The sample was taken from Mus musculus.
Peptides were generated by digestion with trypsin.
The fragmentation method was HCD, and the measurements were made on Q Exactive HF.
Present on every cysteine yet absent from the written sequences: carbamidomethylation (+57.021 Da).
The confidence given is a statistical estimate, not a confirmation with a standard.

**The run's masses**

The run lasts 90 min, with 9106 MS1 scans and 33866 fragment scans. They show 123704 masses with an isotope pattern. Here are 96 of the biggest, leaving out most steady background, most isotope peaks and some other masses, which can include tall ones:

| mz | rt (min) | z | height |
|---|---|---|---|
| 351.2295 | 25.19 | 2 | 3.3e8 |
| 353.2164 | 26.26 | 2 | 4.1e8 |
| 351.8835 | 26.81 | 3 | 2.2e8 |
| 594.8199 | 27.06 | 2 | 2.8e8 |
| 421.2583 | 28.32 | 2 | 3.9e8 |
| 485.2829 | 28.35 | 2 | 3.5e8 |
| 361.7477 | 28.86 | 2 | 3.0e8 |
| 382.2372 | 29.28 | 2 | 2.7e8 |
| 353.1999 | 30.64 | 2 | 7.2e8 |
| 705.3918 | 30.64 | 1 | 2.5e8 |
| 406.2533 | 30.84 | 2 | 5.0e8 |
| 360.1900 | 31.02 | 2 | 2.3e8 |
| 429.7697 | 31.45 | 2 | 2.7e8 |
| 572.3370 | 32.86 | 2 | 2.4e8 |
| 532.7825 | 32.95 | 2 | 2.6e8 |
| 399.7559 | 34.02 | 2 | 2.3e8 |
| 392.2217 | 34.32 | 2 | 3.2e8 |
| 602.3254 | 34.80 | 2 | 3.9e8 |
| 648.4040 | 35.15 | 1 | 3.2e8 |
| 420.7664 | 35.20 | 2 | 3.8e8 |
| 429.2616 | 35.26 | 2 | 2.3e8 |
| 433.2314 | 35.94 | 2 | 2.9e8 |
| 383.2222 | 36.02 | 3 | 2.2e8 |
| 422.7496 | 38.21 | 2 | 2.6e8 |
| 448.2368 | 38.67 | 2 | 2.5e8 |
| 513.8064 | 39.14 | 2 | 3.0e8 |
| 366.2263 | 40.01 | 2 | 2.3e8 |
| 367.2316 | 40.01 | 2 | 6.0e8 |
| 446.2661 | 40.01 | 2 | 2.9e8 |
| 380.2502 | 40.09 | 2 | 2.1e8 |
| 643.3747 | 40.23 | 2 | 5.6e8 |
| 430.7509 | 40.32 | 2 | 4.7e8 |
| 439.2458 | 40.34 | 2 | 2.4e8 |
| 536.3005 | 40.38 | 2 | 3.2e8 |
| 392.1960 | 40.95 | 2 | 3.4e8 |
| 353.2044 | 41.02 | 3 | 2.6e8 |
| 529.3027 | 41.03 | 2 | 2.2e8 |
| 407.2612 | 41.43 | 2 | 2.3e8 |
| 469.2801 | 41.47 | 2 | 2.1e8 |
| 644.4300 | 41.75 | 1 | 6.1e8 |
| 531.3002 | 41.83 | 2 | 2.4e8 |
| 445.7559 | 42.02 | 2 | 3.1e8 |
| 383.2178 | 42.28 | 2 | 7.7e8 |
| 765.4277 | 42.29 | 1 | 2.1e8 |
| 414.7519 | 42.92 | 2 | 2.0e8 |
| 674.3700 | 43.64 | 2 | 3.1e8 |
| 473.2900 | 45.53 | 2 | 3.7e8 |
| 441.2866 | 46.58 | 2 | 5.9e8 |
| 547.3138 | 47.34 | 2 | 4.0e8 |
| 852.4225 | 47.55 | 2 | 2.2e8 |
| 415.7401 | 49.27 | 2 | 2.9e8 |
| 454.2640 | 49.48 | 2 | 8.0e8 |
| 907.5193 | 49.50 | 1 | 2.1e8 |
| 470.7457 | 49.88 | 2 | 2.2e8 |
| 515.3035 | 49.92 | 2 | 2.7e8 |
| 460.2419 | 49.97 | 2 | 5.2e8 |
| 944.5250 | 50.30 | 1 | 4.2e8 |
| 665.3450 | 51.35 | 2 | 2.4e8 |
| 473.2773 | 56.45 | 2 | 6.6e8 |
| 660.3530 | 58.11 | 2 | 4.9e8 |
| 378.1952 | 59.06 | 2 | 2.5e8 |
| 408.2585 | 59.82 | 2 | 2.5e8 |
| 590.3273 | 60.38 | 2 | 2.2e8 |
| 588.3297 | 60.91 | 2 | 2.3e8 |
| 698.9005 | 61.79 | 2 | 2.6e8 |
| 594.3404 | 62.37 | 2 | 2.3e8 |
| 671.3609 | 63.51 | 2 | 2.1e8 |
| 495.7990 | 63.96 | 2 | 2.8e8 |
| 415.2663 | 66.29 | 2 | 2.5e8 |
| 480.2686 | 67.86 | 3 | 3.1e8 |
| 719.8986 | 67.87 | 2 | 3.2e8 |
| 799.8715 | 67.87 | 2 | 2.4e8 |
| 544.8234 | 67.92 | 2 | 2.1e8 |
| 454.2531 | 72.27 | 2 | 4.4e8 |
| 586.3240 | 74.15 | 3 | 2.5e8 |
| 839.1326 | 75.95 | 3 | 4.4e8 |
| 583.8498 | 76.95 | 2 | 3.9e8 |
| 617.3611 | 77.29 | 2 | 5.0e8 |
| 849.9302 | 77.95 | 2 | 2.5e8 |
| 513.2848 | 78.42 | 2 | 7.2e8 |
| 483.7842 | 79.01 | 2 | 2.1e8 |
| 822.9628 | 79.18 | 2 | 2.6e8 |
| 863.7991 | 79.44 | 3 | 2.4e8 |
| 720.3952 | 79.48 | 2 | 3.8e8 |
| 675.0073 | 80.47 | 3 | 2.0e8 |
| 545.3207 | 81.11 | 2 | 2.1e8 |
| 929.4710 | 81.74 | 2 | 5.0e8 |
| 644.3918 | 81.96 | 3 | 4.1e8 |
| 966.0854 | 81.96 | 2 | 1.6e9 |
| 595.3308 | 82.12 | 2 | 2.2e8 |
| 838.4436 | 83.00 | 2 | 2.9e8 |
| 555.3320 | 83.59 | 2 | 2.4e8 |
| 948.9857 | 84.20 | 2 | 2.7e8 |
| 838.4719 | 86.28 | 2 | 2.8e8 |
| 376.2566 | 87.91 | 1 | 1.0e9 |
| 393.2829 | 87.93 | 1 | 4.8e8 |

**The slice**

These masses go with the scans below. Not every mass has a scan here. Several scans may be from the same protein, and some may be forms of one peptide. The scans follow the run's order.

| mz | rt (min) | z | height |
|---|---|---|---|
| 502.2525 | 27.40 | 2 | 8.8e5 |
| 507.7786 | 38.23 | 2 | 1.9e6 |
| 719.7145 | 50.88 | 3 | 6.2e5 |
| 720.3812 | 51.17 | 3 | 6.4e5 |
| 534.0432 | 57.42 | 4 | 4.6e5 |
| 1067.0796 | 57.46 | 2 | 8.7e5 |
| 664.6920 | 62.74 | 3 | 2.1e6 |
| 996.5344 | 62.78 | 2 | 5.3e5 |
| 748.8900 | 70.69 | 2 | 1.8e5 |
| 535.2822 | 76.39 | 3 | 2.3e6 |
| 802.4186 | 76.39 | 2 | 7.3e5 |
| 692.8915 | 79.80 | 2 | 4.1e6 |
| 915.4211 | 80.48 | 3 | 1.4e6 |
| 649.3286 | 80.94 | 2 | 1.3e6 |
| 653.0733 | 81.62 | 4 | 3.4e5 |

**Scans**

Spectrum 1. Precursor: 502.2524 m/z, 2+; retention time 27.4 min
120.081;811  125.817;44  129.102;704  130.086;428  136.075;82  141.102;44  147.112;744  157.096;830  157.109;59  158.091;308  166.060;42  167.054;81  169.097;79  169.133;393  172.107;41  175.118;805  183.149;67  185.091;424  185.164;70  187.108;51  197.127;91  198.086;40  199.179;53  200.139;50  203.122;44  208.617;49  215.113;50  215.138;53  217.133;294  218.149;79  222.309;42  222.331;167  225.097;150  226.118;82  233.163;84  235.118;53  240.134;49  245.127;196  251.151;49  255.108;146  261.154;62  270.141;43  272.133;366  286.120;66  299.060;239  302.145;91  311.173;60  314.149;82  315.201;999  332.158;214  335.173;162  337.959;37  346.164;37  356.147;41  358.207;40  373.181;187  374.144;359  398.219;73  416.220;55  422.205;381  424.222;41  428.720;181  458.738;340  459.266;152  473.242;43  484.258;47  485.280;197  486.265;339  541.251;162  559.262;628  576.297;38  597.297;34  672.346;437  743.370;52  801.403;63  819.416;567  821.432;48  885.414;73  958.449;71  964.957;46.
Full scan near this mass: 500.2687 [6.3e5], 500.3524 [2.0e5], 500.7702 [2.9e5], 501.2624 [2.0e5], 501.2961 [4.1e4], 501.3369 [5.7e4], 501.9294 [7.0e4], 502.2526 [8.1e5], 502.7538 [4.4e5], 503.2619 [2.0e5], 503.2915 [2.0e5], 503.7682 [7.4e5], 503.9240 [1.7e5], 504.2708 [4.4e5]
Interpretation: SPFLHSGMK
Estimated probability: 99%
Alternative assignments: -
From: AT-rich interactive domain-containing protein 1A (Arid1a, A2BH40)
Fragment matches:
  120.08 immonium F
  129.10 y1-H2O
  130.09 y1-NH3
  147.11 y1
  157.10 a2
  185.09 b2
  217.13 internal-PF-CO
  225.10 internal-HS
  245.13 internal-PF
  251.15 internal-LH
  314.15 b3-H2O
  332.16 b3
  335.17 y3
  398.22 internal-FLH
  422.21 y4
  458.74 y8++
  541.25 y5-H2O
  559.26 y5
  672.35 y6
  801.40 y7-H2O
  819.42 y7

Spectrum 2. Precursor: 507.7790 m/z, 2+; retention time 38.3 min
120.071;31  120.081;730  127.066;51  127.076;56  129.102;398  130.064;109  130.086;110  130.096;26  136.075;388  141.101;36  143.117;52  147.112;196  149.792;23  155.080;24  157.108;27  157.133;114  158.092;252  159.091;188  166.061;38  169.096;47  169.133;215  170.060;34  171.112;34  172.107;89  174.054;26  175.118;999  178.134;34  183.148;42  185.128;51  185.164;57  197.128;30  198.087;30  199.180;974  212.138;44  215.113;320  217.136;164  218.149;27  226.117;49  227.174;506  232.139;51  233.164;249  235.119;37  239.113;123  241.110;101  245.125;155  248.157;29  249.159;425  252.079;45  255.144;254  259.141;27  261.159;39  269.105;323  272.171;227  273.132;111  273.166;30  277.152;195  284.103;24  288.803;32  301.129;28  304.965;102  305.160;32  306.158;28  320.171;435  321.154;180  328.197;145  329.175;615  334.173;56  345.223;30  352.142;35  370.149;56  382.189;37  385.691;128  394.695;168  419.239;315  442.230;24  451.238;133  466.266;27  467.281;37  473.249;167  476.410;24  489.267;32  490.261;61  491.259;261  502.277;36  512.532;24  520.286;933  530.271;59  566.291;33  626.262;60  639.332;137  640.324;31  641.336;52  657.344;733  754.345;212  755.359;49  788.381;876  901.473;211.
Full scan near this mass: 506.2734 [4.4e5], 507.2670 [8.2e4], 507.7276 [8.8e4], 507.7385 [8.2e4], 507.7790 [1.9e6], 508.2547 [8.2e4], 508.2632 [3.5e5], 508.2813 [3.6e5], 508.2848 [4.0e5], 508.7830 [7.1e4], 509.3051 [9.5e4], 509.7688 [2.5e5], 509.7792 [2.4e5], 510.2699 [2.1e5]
Interpretation: ILMHTFPR
Estimated probability: 99%
Alternative assignments: -
From: Nucleolar complex protein 3 homolog (Noc3l, Q8VI84)
Fragment matches:
  120.08 immonium F
  157.11 y1-H2O
  158.09 y1-NH3
  175.12 y1
  199.18 a2
  227.17 b2
  239.11 internal-HT
  241.11 internal-MH-CO
  255.14 y2-NH3
  269.11 internal-MH
  272.17 y2
  320.17 y5-H2O++
  329.18 y5++
  382.19 internal-LMH
  385.69 y6-H2O++
  394.70 y6++
  419.24 y3
  442.23 y7-H2O++
  451.24 y7++
  502.28 y4-H2O
  520.29 y4
  639.33 y5-H2O
  640.32 y5-NH3
  657.34 y5
  788.38 y6
  901.47 y7

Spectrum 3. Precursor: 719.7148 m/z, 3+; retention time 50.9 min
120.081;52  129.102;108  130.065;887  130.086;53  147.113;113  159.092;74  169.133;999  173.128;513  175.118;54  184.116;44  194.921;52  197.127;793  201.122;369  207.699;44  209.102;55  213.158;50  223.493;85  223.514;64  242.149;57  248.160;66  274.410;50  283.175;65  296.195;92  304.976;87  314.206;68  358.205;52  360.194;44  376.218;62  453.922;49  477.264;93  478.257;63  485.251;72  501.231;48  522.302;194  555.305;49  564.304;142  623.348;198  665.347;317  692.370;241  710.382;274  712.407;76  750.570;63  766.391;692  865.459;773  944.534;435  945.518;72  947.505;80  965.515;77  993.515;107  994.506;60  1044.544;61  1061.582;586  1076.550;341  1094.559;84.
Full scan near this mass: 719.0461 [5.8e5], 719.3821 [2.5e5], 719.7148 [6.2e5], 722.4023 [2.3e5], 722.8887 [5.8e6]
Interpretation: TVIAHTSPWTPVVTTSTQTK with an M+2 precursor
Estimated probability: 99%
Alternative assignments: -
From: Zinc finger protein 318 (Znf318, Q99PP2)
Fragment matches:
  129.10 y1-H2O
  130.09 y1-NH3
  147.11 y1
  159.09 immonium W
  169.13 internal-PV-CO
  173.13 a2
  197.13 internal-PV
  201.12 b2
  209.10 internal-AH
  213.16 internal-VI
  248.16 y2
  296.20 b3-H2O
  314.21 b3
  358.21 y3-H2O
  376.22 y3
  477.26 y4
  522.30 b5
  623.35 b6
  665.35 y6
  692.37 b7-H2O
  710.38 b7
  766.39 y7
  865.46 y8
  947.51 y9-NH3
  965.52 a9
  993.52 b9
  1044.54 y10-NH3
  1061.58 y10
  1076.55 b10-H2O
  1094.56 b10

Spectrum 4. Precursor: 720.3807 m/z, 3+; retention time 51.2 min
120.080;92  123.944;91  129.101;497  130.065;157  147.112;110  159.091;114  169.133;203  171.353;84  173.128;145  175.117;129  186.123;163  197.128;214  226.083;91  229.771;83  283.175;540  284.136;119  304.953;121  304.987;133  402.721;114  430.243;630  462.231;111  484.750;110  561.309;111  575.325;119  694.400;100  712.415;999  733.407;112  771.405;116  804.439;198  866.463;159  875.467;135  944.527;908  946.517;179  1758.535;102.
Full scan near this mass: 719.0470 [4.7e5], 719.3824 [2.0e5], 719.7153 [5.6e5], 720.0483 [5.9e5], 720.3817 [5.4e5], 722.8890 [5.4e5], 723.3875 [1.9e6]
Interpretation: not identified

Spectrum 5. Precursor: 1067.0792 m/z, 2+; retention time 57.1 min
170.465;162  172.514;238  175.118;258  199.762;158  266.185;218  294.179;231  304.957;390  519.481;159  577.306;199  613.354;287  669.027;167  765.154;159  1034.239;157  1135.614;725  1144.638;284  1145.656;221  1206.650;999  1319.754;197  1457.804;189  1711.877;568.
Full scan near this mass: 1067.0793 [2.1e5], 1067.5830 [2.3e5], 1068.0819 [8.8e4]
Interpretation: AGPPVPASHIAPTPVQPPMIR
Estimated probability: 90%
Alternative assignments: -
From: AT-rich interactive domain-containing protein 1A (Arid1a, A2BH40)
Fragment matches:
  175.12 y1
  294.18 internal-PPV
  577.31 internal-PASHIA
  613.35 y5
  1135.61 y10
  1206.65 y11
  1319.75 y12

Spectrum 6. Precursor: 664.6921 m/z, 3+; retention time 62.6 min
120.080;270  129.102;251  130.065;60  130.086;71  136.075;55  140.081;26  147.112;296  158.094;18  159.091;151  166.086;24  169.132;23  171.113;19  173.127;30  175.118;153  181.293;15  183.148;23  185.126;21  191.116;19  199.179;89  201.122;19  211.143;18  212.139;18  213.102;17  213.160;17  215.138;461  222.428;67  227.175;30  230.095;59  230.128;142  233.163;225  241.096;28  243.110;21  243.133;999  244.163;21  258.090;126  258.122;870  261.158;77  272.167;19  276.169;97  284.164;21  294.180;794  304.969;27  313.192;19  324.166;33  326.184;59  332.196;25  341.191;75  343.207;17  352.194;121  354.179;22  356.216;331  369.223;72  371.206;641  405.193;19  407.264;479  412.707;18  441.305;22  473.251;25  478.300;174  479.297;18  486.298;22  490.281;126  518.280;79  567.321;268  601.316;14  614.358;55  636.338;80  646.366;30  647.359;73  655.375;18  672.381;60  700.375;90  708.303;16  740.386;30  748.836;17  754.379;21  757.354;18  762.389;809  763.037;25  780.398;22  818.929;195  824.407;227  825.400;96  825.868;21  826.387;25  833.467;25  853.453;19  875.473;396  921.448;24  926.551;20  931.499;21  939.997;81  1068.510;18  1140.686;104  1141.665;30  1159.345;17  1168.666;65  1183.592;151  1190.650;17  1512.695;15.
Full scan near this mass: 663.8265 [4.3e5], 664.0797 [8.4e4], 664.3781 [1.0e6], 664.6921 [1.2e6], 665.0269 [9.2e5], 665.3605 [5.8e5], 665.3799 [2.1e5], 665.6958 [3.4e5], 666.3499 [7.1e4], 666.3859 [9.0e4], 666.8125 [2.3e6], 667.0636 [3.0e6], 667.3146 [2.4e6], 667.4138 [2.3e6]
Interpretation: IELLPSRPYVPCPTPPR
Estimated probability: 99%
Alternative assignments: -
From: AT-rich interactive domain-containing protein 1A (Arid1a, A2BH40)
Fragment matches:
  136.08 immonium Y
  158.09 y1-NH3
  175.12 y1
  215.14 a2
  243.13 b2
  272.17 y2
  284.16 y5++
  341.19 internal-PSR
  352.19 y3-NH3
  356.22 b3
  369.22 y3
  412.71 y7++
  567.32 y5
  700.38 internal-PSRPYV
  762.39 y13++
  818.93 y14++
  824.41 y7
  875.47 y15++
  940.00 y16++
  1168.67 b10
  1183.59 y10

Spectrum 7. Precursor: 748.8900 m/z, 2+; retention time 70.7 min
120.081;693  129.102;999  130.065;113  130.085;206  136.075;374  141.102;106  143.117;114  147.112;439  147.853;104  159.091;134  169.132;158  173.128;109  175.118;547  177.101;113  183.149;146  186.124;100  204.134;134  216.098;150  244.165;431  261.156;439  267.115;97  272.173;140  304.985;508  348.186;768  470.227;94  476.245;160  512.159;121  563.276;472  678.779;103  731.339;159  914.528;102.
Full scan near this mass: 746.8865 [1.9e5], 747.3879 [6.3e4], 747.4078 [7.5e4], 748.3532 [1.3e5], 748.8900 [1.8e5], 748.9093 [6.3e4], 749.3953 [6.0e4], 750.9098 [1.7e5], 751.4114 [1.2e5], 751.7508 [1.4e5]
Interpretation: unassigned

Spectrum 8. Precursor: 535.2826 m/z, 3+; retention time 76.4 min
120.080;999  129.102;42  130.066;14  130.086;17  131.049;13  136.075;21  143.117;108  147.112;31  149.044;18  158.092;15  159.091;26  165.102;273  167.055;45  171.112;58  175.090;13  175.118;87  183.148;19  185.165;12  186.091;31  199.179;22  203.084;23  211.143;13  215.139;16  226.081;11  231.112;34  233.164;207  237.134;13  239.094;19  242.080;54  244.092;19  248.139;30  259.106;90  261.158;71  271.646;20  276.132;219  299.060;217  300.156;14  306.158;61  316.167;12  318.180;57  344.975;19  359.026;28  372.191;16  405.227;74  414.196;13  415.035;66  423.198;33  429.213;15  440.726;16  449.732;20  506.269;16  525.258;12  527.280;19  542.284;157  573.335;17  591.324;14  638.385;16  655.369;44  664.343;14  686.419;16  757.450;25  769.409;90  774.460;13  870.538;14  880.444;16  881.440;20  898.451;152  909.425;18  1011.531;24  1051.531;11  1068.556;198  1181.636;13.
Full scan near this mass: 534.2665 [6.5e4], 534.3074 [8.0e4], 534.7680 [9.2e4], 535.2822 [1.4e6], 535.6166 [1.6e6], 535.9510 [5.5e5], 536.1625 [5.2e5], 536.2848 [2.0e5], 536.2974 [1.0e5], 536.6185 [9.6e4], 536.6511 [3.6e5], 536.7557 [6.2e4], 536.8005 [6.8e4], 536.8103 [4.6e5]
Interpretation: FQFIGIENIHVMR
Estimated probability: 99%
Alternative assignments: -
From: Phosphatidylinositol-3-phosphate phosphatase MTMR7 (Mtmr7, Q9Z2C9)
Fragment matches:
  120.08 immonium F
  143.12 internal-IG-CO
  158.09 y1-NH3
  171.11 internal-IG
  175.12 y1
  226.08 internal-EN-H2O
  233.16 internal-FI-CO
  237.13 internal-HV
  244.09 internal-EN
  248.14 a2
  259.11 b2-NH3
  261.16 internal-FI
  271.65 y4++
  276.13 b2
  300.16 internal-GIE
  306.16 y2
  318.18 internal-FIG
  405.23 y3
  414.20 internal-GIEN
  423.20 b3
  440.73 y7-H2O++
  449.73 y7++
  506.27 y8++
  525.26 y4-NH3
  542.28 y4
  591.32 y10++
  655.37 y5
  769.41 y6
  880.44 y7-H2O
  898.45 y7
  1011.53 y8
  1051.53 y9-NH3
  1068.56 y9
  1181.64 y10

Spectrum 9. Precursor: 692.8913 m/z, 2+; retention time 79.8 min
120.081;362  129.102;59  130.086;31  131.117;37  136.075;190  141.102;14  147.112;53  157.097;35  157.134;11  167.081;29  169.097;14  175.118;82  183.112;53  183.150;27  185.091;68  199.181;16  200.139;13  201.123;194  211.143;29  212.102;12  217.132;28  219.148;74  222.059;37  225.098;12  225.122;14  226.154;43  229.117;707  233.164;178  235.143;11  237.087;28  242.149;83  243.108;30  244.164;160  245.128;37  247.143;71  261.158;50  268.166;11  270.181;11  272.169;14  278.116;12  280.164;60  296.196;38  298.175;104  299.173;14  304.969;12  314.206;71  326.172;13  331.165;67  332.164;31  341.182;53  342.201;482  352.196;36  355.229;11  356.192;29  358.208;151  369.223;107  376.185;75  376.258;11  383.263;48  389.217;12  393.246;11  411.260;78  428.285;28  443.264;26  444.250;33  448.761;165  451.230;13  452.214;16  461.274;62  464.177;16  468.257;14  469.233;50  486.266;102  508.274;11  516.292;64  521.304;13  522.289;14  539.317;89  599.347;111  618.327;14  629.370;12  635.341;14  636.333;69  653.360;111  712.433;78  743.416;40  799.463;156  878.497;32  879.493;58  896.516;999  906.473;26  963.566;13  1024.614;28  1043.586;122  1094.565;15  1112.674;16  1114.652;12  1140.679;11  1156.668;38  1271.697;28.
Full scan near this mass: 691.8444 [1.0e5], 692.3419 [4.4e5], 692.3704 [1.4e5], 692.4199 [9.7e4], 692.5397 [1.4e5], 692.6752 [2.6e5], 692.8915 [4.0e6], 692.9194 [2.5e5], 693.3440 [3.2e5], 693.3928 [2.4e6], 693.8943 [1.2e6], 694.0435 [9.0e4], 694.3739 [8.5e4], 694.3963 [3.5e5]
Interpretation: IDLFPSLLQNPK
Estimated probability: 99%
Alternative assignments: -
From: Zinc finger protein 318 (Znf318, Q99PP2)
Fragment matches:
  120.08 immonium F
  129.10 y1-H2O
  130.09 y1-NH3
  147.11 y1
  157.10 internal-PS-CO
  167.08 internal-PS-H2O
  185.09 internal-PS
  201.12 a2
  212.10 internal-NP
  217.13 internal-FP-CO
  226.15 y2-H2O
  229.12 b2
  233.16 internal-LF-CO
  243.11 internal-QN
  244.16 y2
  245.13 internal-FP
  261.16 internal-LF
  280.16 internal-PSL-H2O
  298.18 internal-PSL
  314.21 a3
  341.18 y3-NH3
  342.20 b3
  356.19 internal-LQN
  358.21 y3
  376.19 internal-DLF
  411.26 internal-PSLL
  448.76 y8++
  468.26 y4-H2O
  469.23 y4-NH3
  486.27 y4
  522.29 y9++
  539.32 internal-PSLLQ
  599.35 y5
  653.36 internal-PSLLQN
  712.43 y6
  799.46 y7
  878.50 y8-H2O
  879.49 y8-NH3
  896.52 y8
  1043.59 y9
  1156.67 y10
  1271.70 y11
Probably co-isolated: LQFSNDIYSTYNLFPPR [z=3] - y1 175.12, b2 242.15, y2 272.17, y3 369.22, b3 389.22, y4 516.29, y6 743.42, y7 906.47, y9 1094.57

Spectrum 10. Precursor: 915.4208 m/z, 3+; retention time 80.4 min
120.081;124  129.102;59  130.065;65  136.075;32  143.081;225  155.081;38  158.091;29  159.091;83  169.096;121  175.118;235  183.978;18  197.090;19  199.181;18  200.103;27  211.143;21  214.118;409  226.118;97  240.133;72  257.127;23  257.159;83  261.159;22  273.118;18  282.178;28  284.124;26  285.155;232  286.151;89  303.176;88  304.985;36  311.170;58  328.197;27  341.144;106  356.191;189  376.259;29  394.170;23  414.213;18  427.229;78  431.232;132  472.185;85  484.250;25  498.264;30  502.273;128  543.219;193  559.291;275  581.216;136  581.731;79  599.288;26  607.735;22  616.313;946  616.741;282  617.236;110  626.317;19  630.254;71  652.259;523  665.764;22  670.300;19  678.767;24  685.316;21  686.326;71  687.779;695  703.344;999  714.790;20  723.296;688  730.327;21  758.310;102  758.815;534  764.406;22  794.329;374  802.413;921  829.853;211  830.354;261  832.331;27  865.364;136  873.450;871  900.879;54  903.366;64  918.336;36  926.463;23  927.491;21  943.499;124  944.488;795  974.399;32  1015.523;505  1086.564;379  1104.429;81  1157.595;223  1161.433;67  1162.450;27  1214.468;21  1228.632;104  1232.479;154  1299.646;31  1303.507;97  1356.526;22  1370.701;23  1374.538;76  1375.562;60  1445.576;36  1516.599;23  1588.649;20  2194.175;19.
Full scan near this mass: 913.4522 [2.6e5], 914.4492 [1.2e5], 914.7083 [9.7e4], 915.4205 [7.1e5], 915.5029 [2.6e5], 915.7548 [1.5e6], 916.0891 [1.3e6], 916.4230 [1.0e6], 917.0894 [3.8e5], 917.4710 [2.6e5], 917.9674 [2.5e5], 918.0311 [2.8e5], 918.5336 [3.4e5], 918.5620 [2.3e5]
Interpretation: GPADMASQCWGAAAAAAAAAAAVSGGAQQR
Estimated probability: 95%
Alternative assignments: -
From: AT-rich interactive domain-containing protein 1A (Arid1a, A2BH40)
Fragment matches:
  143.08 internal-AA
  155.08 b2
  158.09 y1-NH3
  159.09 immonium W
  169.10 internal-PA
  175.12 y1
  200.10 internal-AQ
  214.12 internal-AAA
  226.12 b3
  273.12 internal-SGGA
  284.12 internal-PAD
  285.16 internal-AAAA
  286.15 y2-NH3
  303.18 y2
  341.14 b4
  414.21 y3-NH3
  431.23 y3
  472.19 b5
  502.27 y4
  543.22 b6
  559.29 y5
  599.29 y6-NH3
  616.31 y6
  630.25 b7
  686.33 y7-NH3
  703.34 y7
  758.31 b8
  802.41 y8
  873.45 y9
  918.34 b9
  926.46 y10-H2O
  944.49 y10
  1015.52 y11
  1086.56 y12
  1104.43 b10
  1157.60 y13
  1161.43 b11
  1214.47 b12-H2O
  1228.63 y14
  1232.48 b12
  1303.51 b13
  1356.53 b14-H2O
  1370.70 y16
  1374.54 b14
  1445.58 b15

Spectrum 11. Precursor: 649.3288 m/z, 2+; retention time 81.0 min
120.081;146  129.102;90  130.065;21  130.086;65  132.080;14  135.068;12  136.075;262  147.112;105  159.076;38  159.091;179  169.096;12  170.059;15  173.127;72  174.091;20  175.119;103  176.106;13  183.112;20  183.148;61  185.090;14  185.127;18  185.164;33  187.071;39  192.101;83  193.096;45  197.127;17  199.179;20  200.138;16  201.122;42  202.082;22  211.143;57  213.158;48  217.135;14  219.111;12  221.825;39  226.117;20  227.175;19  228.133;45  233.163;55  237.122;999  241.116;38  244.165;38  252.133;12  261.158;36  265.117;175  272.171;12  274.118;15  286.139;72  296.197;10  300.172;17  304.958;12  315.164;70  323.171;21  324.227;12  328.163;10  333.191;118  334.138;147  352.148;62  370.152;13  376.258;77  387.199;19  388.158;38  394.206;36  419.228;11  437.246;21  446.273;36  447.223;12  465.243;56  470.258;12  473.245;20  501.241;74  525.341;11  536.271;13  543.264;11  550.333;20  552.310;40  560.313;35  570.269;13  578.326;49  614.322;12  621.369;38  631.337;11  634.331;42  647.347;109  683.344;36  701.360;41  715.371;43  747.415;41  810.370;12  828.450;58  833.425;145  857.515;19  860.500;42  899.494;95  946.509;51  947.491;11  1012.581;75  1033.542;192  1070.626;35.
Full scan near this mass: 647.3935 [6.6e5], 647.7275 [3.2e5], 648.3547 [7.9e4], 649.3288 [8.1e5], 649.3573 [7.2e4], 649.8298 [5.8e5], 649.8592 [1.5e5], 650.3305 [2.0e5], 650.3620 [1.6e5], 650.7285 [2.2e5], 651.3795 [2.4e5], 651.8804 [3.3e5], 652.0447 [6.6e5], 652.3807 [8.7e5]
Interpretation: TYSLWSNLWK
Estimated probability: 99%
Alternative assignments: -
From: Phosphatidylinositol-3-phosphate phosphatase MTMR7 (Mtmr7, Q9Z2C9)
Fragment matches:
  129.10 y1-H2O
  130.09 y1-NH3
  136.08 immonium Y
  147.11 y1
  159.09 immonium W
  173.13 internal-SL-CO
  183.11 internal-SL-H2O
  200.14 internal-NL-CO
  201.12 internal-SL
  202.08 internal-SN
  228.13 internal-NL
  237.12 a2
  265.12 b2
  274.12 internal-WS
  300.17 internal-LW
  315.16 internal-SNL
  333.19 y2
  334.14 b3-H2O
  352.15 b3
  370.15 internal-WSN-H2O
  387.20 internal-SLW
  388.16 internal-WSN
  446.27 y3
  447.22 b4-H2O
  465.24 y7-NH3++
  501.24 internal-LWSN
  560.31 y4
  647.35 y5
  833.43 y6
  946.51 y7
  1033.54 y8

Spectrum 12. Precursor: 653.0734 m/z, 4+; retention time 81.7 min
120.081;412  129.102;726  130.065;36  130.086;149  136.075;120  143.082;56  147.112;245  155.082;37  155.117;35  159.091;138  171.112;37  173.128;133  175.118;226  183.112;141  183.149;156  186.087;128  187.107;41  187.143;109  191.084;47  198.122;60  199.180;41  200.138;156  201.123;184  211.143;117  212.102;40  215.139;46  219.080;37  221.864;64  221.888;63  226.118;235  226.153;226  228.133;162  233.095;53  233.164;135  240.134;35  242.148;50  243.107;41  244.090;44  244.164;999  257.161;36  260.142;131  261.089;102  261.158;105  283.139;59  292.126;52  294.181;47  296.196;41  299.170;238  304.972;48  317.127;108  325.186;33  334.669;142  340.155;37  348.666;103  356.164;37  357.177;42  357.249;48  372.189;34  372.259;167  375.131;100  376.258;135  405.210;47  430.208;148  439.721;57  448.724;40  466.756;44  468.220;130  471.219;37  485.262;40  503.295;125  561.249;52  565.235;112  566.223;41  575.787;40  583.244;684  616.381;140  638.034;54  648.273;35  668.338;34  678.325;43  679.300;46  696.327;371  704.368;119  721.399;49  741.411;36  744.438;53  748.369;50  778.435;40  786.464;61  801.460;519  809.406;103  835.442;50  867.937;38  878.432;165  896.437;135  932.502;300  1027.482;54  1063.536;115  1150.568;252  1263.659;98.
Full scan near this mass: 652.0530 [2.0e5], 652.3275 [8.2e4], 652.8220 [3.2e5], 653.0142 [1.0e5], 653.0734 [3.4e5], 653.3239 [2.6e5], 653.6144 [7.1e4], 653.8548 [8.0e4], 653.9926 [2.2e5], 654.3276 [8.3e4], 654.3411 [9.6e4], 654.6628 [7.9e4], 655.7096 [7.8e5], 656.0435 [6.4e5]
Interpretation: no reliable match

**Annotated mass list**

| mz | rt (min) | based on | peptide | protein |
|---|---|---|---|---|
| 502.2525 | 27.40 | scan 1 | SPFLHSGMK | Arid1a |
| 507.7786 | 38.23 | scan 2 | ILMHTFPR | Noc3l |
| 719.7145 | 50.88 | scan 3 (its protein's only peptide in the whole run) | TVIAHTSPWTPVVTTSTQTK with an M+2 precursor | Znf318 (rests on one peptide) |
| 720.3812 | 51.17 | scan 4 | unlabelled | - |
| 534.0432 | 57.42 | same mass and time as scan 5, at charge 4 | AGPPVPASHIAPTPVQPPMIR | Arid1a |
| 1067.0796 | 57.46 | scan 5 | AGPPVPASHIAPTPVQPPMIR | Arid1a |
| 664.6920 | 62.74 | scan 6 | IELLPSRPYVPCPTPPR | Arid1a |
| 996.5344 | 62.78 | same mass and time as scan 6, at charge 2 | IELLPSRPYVPCPTPPR | Arid1a |
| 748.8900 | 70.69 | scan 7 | unlabelled | - |
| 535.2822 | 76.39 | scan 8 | FQFIGIENIHVMR | Mtmr7 |
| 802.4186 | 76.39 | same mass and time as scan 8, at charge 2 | FQFIGIENIHVMR | Mtmr7 |
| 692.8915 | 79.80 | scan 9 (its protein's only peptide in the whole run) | IDLFPSLLQNPK | Znf318 (rests on one peptide) |
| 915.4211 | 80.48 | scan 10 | GPADMASQCWGAAAAAAAAAAAVSGGAQQR | Arid1a |
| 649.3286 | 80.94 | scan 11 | TYSLWSNLWK | Mtmr7 |
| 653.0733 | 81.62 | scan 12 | unlabelled | - |

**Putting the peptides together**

- Scans 1, 5, 6 and 10: 4 peptides of AT-rich interactive domain-containing protein 1A (Arid1a, A2BH40). These scans cover residues 329-358, 1605-1613, 1617-1637 and 1861-1877 of its 2283 residues.
- Scans 3 and 9: 2 peptides of Zinc finger protein 318 (Znf318, Q99PP2). These scans cover residues 1353-1372 and 1888-1899 of its 2237 residues.
- Scans 8 and 11: 2 peptides of Phosphatidylinositol-3-phosphate phosphatase MTMR7 (Mtmr7, Q9Z2C9). These scans cover residues 268-280 and 456-465 of its 660 residues.